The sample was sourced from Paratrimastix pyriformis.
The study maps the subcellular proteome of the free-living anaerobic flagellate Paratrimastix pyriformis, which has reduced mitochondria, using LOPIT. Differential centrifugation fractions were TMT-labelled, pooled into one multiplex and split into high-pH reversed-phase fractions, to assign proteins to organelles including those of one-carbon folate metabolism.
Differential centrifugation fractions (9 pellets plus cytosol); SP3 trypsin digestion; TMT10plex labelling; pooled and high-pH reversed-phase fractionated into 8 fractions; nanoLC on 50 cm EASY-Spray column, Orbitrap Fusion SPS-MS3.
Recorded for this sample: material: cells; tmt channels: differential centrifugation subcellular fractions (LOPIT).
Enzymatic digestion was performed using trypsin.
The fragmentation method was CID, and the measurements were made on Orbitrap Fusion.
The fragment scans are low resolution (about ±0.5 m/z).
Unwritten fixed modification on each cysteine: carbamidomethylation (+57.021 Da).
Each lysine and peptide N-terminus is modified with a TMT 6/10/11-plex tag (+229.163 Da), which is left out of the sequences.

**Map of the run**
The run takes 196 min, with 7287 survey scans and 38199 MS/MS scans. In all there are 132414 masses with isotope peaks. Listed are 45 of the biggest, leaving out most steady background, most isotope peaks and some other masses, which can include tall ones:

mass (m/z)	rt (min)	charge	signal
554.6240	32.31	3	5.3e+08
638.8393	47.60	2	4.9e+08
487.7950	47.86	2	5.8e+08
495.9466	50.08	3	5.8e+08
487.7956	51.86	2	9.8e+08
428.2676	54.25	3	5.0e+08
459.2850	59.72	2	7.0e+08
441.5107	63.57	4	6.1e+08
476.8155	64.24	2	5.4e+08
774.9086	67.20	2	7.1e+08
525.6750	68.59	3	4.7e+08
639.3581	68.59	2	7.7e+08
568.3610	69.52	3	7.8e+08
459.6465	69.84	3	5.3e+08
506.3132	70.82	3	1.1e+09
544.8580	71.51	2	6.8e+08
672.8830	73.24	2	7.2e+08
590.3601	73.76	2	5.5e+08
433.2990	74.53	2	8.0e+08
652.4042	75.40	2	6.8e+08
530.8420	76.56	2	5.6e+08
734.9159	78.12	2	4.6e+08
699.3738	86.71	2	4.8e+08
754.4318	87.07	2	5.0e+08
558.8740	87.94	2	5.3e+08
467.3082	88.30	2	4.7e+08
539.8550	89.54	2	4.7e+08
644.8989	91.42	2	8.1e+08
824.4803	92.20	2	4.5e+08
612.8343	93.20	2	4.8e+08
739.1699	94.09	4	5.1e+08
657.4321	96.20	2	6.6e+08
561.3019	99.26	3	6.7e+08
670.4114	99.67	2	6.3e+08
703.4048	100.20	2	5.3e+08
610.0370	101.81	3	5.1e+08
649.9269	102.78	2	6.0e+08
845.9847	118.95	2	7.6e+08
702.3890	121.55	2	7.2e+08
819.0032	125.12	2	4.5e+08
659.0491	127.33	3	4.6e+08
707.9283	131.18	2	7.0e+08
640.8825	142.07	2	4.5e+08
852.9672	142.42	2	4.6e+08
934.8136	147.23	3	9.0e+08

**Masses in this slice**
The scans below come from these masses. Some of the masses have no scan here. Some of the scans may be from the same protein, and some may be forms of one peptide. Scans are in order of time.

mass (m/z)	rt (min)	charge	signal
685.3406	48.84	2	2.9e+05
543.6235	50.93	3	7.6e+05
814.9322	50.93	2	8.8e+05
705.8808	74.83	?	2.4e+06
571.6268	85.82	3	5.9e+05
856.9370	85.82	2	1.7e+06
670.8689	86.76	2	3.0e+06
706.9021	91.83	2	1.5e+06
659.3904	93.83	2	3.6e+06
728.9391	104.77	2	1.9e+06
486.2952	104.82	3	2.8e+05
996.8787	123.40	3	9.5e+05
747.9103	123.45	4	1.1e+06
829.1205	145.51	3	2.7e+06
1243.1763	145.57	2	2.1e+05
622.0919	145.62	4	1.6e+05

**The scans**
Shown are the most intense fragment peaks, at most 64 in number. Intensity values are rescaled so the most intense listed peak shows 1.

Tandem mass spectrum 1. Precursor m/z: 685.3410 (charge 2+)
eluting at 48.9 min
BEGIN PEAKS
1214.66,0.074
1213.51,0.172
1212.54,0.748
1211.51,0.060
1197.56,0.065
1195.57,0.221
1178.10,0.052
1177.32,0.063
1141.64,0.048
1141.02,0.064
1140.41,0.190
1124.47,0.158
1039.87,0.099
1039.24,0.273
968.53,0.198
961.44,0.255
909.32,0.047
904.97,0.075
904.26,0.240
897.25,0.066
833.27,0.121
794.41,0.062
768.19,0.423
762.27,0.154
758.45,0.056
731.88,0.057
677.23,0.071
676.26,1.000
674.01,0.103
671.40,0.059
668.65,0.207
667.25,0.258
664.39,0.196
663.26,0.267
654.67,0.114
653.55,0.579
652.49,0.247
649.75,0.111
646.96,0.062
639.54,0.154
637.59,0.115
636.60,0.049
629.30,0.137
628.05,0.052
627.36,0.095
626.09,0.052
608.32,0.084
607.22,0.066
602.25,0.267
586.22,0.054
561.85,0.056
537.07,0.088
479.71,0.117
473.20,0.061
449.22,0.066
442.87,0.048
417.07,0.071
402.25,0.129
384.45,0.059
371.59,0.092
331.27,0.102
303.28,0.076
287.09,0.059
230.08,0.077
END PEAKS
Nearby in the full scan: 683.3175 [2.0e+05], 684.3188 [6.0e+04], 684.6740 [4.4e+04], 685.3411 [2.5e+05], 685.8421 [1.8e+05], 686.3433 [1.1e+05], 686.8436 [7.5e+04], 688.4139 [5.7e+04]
What each peak is:
m/z 537.07: y5
m/z 608.32: y6
m/z 768.19: y7
m/z 897.25: y8
m/z 968.53: y9
m/z 1039.24: y10
m/z 331.27: b1
m/z 402.25: b2
m/z 473.20: b3
m/z 602.25: b4
m/z 762.27: b5
m/z 833.27: b6
m/z 904.26: b7
m/z 961.44: b8
m/z 1124.47: b9
m/z 1195.57: b10
m/z 303.28: a1
m/z 676.26: prec-H2O(2+)
Top hit: TAAECAAGYAR [99%]
From: Uncharacterized protein (PAPYR_4481, A0ABQ8UN54)

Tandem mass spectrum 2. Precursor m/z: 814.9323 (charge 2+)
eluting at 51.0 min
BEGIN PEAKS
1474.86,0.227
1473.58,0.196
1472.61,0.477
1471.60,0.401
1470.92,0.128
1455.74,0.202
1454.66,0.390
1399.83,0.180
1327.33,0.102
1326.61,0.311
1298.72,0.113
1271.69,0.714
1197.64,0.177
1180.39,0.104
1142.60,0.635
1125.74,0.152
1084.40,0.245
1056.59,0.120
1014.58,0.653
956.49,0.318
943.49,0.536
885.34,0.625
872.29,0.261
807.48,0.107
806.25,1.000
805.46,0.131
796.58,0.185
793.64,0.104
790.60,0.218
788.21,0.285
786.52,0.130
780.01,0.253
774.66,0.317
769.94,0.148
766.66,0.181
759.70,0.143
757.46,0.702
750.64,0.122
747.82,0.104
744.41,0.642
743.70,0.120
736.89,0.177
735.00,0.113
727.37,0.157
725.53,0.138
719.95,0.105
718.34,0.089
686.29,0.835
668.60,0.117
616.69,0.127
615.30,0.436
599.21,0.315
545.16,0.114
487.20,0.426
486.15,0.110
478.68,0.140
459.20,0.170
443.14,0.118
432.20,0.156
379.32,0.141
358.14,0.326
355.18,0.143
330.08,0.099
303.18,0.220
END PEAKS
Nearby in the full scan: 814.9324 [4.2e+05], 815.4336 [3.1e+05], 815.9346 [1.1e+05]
What each peak is:
m/z 303.18: y3
m/z 432.20: y4
m/z 545.16: y5
m/z 744.41: y7
m/z 872.29: y8
m/z 943.49: y9
m/z 1014.58: y10
m/z 1142.60: y11
m/z 1271.69: y12
m/z 358.14: b1
m/z 487.20: b2
m/z 615.30: b3
m/z 686.29: b4
m/z 757.46: b5
m/z 885.34: b6
m/z 956.49: b7
m/z 1084.40: b8
m/z 1197.64: b9
m/z 1326.61: b10
m/z 1454.66: b12
m/z 727.37: y7-NH3
m/z 330.08: a1
m/z 459.20: a2
m/z 806.25: prec-H2O(2+)
m/z 1455.74: b12 M+1
Top hit: QEQAAQAQLEAGR [99%]
From: Nucleoprotein TPR (PAPYR_10645, A0ABQ8U850)

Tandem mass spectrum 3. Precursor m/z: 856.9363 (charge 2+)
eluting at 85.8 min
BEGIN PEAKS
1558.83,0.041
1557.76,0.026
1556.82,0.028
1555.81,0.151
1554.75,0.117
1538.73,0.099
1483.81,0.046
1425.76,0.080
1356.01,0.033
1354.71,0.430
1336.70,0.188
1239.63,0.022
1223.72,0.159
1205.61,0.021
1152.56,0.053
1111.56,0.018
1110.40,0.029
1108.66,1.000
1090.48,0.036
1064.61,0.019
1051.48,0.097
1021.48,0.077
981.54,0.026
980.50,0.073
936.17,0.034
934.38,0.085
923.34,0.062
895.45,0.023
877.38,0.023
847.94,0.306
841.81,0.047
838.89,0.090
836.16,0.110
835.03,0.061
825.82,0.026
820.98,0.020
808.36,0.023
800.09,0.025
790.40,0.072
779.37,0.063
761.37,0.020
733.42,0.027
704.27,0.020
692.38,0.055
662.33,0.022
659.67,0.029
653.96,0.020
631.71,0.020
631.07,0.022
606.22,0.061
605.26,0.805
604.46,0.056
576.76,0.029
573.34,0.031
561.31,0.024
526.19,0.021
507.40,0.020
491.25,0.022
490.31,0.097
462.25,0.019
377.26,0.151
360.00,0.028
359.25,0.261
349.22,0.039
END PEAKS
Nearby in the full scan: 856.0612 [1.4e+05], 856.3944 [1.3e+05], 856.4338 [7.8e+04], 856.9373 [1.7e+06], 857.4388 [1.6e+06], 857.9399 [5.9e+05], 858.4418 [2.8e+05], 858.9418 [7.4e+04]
What each peak is:
m/z 359.25: y3
m/z 561.31: y5
m/z 662.33: y6
m/z 733.42: y7
m/z 790.40: y8
m/z 877.38: y9
m/z 934.38: y10
m/z 1021.48: y11
m/z 1108.66: y12
m/z 1223.72: y13
m/z 1336.70: y14
m/z 377.26: b1
m/z 490.31: b2
m/z 605.26: b3
m/z 692.38: b4
m/z 779.37: b5
m/z 836.16: b6
m/z 923.34: b7
m/z 980.50: b8
m/z 1051.48: b9
m/z 1152.56: b10
m/z 1239.63: b11
m/z 1354.71: b12
m/z 1425.76: b13
m/z 1538.73: b14
m/z 1090.48: y12-H2O
m/z 1205.61: y13-H2O
m/z 761.37: b5-H2O
m/z 349.22: a1
m/z 462.25: a2
m/z 808.36: a6
m/z 895.45: a7
m/z 847.94: prec-H2O(2+)
m/z 491.25: b2 M+1
m/z 606.22: b3 M+1
m/z 981.54: b8 M+1
Top hit: FLDSSGSGATSDAIR [99%]
From: Choice-of-anchor D domain (PAPYR_5643, A0ABQ8UIP6)

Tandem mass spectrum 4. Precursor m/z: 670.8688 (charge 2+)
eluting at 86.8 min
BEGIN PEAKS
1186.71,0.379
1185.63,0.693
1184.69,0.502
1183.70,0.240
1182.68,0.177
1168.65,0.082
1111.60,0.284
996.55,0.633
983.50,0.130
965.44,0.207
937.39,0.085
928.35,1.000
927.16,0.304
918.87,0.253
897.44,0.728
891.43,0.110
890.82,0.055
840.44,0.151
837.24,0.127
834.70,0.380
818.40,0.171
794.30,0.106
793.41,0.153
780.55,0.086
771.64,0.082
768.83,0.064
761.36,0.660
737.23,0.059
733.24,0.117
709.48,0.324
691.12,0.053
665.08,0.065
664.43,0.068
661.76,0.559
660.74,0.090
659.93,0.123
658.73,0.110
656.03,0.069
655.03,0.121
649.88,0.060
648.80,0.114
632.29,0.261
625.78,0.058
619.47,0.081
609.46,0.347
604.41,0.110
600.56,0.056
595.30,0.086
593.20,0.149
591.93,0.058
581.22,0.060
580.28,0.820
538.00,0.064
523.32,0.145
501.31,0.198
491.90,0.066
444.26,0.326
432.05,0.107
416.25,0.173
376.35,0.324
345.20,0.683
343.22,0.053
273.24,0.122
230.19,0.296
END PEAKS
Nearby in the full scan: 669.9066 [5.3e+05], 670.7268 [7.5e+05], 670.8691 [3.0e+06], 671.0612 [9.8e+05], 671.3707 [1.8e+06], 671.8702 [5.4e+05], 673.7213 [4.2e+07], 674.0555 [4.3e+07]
What each peak is:
m/z 376.35: y1
m/z 523.32: y2
m/z 580.28: y3
m/z 709.48: y4
m/z 840.44: y5
m/z 897.44: y6
m/z 996.55: y7
m/z 345.20: b1
m/z 444.26: b2
m/z 501.31: b3
m/z 632.29: b4
m/z 761.36: b5
m/z 818.40: b6
m/z 965.44: b7
m/z 416.25: a2
m/z 661.76: prec-H2O(2+)
m/z 581.22: y3 M+1
Top hit: DVGMEGFK [99%]
From: tRNA (adenine(58)-N(1))-methyltransferase (PAPYR_13462, A0ABQ8U6I9)

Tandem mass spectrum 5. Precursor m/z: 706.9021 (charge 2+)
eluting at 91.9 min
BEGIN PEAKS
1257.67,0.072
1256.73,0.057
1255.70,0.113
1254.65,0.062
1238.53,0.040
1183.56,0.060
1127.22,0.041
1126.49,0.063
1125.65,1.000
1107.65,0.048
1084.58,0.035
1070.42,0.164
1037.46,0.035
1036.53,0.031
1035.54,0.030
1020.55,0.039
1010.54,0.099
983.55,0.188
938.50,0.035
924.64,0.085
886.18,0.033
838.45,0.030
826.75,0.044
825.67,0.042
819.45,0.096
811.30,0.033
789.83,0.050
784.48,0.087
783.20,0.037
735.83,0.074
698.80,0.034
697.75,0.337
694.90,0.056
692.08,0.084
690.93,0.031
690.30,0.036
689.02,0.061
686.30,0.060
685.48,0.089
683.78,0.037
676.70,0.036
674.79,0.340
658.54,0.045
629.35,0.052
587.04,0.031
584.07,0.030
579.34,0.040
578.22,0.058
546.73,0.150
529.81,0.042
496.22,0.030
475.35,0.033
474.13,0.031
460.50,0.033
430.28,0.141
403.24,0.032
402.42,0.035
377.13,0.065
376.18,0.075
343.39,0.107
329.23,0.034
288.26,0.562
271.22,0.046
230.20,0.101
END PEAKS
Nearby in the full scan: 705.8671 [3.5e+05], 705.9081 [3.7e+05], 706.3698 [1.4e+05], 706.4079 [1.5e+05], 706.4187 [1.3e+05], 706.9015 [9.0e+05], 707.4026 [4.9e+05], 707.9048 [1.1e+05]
What each peak is:
m/z 288.26: y2
m/z 403.24: y3
m/z 629.35: y5
m/z 983.55: y9
m/z 1070.42: y10
m/z 343.39: b1
m/z 430.28: b2
m/z 784.48: b6
m/z 1010.54: b8
m/z 1125.65: b9
m/z 271.22: y2-NH3
m/z 1107.65: b9-H2O
m/z 402.42: a2
m/z 697.75: prec-H2O(2+)
m/z 1126.49: b9 M+1
Top hit: LSPGLSPEDIR [99%]
From: Nucleoprotein TPR (PAPYR_10645, A0ABQ8U850)

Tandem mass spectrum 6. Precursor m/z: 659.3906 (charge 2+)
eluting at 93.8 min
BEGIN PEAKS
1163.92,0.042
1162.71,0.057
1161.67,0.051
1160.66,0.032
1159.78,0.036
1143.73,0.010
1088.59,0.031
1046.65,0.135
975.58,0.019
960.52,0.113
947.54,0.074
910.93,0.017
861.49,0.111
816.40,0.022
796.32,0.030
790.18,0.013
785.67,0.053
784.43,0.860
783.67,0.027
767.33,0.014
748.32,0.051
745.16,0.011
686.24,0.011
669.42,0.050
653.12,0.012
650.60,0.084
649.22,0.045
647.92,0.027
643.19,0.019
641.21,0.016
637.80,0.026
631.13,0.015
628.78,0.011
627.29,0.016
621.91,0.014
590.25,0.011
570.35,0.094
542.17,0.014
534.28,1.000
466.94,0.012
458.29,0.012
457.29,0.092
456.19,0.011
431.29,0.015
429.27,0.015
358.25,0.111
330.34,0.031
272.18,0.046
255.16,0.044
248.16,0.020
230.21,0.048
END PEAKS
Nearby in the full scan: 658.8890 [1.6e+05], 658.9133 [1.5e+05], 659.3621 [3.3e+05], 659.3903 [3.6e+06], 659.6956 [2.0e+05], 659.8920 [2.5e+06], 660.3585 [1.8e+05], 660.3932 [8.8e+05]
What each peak is:
m/z 272.18: y2
m/z 534.28: y4
m/z 649.22: y5
m/z 748.32: y6
m/z 861.49: y7
m/z 960.52: y8
m/z 358.25: b1
m/z 457.29: b2
m/z 570.35: b3
m/z 669.42: b4
m/z 784.43: b5
m/z 947.54: b6
m/z 1046.65: b7
m/z 255.16: y2-NH3
m/z 330.34: a1
m/z 650.60: prec-H2O(2+)
m/z 458.29: b2 M+1
Top hit: QVLVDYVPR [99%]
From: Ubiquitin carboxyl-terminal hydrolase (PAPYR_1469, A0ABQ8UTS0)

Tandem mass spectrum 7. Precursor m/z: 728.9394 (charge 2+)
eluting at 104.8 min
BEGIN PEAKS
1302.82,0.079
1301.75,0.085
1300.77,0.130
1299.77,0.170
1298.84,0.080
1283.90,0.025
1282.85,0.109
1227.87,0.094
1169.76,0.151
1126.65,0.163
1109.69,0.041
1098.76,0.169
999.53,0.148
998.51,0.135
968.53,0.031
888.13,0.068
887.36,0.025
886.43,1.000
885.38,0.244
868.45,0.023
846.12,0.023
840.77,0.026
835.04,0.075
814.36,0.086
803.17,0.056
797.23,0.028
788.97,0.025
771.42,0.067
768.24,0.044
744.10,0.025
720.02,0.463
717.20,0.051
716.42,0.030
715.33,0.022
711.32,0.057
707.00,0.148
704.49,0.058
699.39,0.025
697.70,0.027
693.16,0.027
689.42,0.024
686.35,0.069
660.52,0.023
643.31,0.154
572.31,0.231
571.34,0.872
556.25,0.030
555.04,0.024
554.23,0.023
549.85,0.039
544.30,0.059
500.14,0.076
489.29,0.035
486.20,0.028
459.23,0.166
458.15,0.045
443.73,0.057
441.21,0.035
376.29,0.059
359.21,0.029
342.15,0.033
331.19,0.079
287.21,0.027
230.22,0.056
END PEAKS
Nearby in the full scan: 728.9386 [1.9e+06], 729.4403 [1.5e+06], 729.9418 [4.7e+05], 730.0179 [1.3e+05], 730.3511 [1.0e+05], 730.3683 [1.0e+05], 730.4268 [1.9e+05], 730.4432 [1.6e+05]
What each peak is:
m/z 359.21: y3
m/z 458.15: y4
m/z 571.34: y5
m/z 686.35: y6
m/z 814.36: y7
m/z 885.38: y8
m/z 998.51: y9
m/z 1126.65: y10
m/z 331.19: b1
m/z 459.23: b2
m/z 572.31: b3
m/z 643.31: b4
m/z 771.42: b5
m/z 886.43: b6
m/z 999.53: b7
m/z 1098.76: b8
m/z 1169.76: b9
m/z 1282.85: b10
m/z 342.15: y3-NH3
m/z 544.30: a3
m/z 720.02: prec-H2O(2+)
m/z 887.36: b6 M+1
m/z 1283.90: b10 M+1
Top hit: TQLAQDIVALR [99%]
From: Nucleoprotein TPR (PAPYR_10645, A0ABQ8U850)

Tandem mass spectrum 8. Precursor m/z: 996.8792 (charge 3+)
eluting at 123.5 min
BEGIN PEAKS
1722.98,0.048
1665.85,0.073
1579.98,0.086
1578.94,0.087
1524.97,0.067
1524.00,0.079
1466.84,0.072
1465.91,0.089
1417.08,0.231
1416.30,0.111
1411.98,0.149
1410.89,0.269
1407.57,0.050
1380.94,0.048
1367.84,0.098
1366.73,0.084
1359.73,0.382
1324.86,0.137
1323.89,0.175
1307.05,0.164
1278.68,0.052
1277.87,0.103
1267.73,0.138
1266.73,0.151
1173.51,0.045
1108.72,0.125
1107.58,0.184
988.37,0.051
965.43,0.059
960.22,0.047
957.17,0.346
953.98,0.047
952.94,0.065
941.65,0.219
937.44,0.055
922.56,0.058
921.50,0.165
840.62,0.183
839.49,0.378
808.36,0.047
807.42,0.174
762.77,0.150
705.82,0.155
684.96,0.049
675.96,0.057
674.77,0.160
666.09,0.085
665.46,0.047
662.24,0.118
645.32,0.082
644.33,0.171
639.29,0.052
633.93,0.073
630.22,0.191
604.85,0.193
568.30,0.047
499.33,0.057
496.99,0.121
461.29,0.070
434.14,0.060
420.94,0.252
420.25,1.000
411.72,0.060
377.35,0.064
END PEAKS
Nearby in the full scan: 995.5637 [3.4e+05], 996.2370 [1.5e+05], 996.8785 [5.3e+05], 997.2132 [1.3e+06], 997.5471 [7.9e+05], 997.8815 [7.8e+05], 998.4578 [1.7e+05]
What each peak is:
m/z 839.49: y5
m/z 420.25: y5(2+)
m/z 1266.73: y9
m/z 633.93: y9(2+)
m/z 1323.89: y10
m/z 662.24: y10(2+)
m/z 1410.89: y11
m/z 705.82: y11(2+)
m/z 1524.00: y12
m/z 762.77: y12(2+)
m/z 941.65: y16(2+)
m/z 1173.51: y20(2+)
m/z 1307.05: y23(2+)
m/z 377.35: b1
m/z 434.14: b2
m/z 644.33: b4
m/z 807.42: b5
m/z 921.50: b6
m/z 496.99: b7(2+)
m/z 1107.58: b8
m/z 604.85: b9(2+)
m/z 1366.73: b11
m/z 1465.91: b12
m/z 1578.94: b13
m/z 1665.85: b14
m/z 1722.98: b15
m/z 1359.73: b22(2+)
m/z 645.32: b4 M+1
m/z 808.36: b5 M+1
m/z 840.62: y5 M+1
m/z 922.56: b6 M+1
m/z 1108.72: b8 M+1
m/z 1267.73: y9 M+1
m/z 1324.86: y10 M+1
m/z 1411.98: y11 M+1
m/z 1466.84: b12 M+1
m/z 1524.97: y12 M+1
m/z 1579.98: b13 M+1
Top hit: FGPLYNADTSAVLSGPTNDPLKPR [99%]
From: Choice-of-anchor D domain (PAPYR_5643, A0ABQ8UIP6)

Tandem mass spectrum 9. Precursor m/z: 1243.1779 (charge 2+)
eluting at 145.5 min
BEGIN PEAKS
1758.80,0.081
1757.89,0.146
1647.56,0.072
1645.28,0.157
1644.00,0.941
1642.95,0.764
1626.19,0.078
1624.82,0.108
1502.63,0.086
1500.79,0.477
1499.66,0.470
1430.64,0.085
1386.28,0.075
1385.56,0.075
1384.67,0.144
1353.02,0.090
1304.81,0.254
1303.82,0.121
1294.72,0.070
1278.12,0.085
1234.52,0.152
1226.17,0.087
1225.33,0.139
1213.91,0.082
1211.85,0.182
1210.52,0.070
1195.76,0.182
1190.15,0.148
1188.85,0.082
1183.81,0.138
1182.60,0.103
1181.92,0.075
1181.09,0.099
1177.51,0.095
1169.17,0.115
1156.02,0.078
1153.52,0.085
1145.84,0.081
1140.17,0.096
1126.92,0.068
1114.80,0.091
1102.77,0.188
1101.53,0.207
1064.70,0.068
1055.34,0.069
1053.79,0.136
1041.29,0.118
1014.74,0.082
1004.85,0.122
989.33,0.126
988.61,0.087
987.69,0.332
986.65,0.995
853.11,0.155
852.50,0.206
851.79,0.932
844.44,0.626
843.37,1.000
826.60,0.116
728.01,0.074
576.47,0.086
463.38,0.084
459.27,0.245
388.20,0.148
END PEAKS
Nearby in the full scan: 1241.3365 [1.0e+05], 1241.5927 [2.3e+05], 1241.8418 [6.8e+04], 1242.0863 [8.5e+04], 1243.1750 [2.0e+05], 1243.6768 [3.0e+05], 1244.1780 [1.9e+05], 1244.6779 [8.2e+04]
What each peak is:
m/z 463.38: y2
m/z 576.47: y3
m/z 986.65: y7
m/z 1101.53: y8
m/z 1303.82: y10
m/z 1642.95: y13
m/z 1757.89: y14
m/z 388.20: b2
m/z 459.27: b3
m/z 843.37: b7
m/z 1182.60: b10
m/z 1384.67: b12
m/z 1499.66: b13
m/z 1624.82: y13-H2O
m/z 844.44: b7 M+1
m/z 987.69: y7 M+1
m/z 1385.56: b12 M+1
m/z 1500.79: b13 M+1
m/z 1644.00: y13 M+1
m/z 1758.80: y14 M+1
Top hit: SAAPTADPLESDDPLSLLSK [99%]
From: UPF0505 protein C16orf62 (PAPYR_9680, A0ABQ8UAL4)

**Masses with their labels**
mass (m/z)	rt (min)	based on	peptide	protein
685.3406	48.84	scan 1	TAAECAAGYAR	Uncharacterized protein (A0ABQ8UN54)
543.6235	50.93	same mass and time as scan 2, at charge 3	QEQAAQAQLEAGR	Nucleoprotein TPR (A0ABQ8U850)
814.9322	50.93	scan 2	QEQAAQAQLEAGR	Nucleoprotein TPR (A0ABQ8U850)
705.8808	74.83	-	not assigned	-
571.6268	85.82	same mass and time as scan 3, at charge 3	FLDSSGSGATSDAIR	Choice-of-anchor D domain (A0ABQ8UIP6)
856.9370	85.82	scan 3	FLDSSGSGATSDAIR	Choice-of-anchor D domain (A0ABQ8UIP6)
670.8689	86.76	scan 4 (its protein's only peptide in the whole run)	DVGMEGFK	tRNA (adenine(58)-N(1))-methyltransferase (A0ABQ8U6I9) (rests on one peptide)
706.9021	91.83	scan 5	LSPGLSPEDIR	Nucleoprotein TPR (A0ABQ8U850)
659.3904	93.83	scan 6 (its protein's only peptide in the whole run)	QVLVDYVPR	Ubiquitin carboxyl-terminal hydrolase (A0ABQ8UTS0) (rests on one peptide)
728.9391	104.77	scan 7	TQLAQDIVALR	Nucleoprotein TPR (A0ABQ8U850)
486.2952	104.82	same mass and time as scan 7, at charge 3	TQLAQDIVALR	Nucleoprotein TPR (A0ABQ8U850)
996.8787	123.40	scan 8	FGPLYNADTSAVLSGPTNDPLKPR	Choice-of-anchor D domain (A0ABQ8UIP6)
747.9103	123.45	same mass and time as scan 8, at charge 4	FGPLYNADTSAVLSGPTNDPLKPR	Choice-of-anchor D domain (A0ABQ8UIP6)
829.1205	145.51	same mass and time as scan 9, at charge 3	SAAPTADPLESDDPLSLLSK	UPF0505 protein C16orf62 (A0ABQ8UAL4)
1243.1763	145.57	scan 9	SAAPTADPLESDDPLSLLSK	UPF0505 protein C16orf62 (A0ABQ8UAL4)
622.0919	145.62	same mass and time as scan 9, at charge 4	SAAPTADPLESDDPLSLLSK	UPF0505 protein C16orf62 (A0ABQ8UAL4)

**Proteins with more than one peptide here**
- Scans 2, 5 and 7: 3 peptides of Nucleoprotein TPR (PAPYR_10645, A0ABQ8U850). These scans cover residues 80-90, 438-448 and 772-784 of its 1552 residues.
- Scans 3 and 8: 2 peptides of Choice-of-anchor D domain (PAPYR_5643, A0ABQ8UIP6). These scans cover residues 1825-1839 and 2687-2710 of its 2750 residues.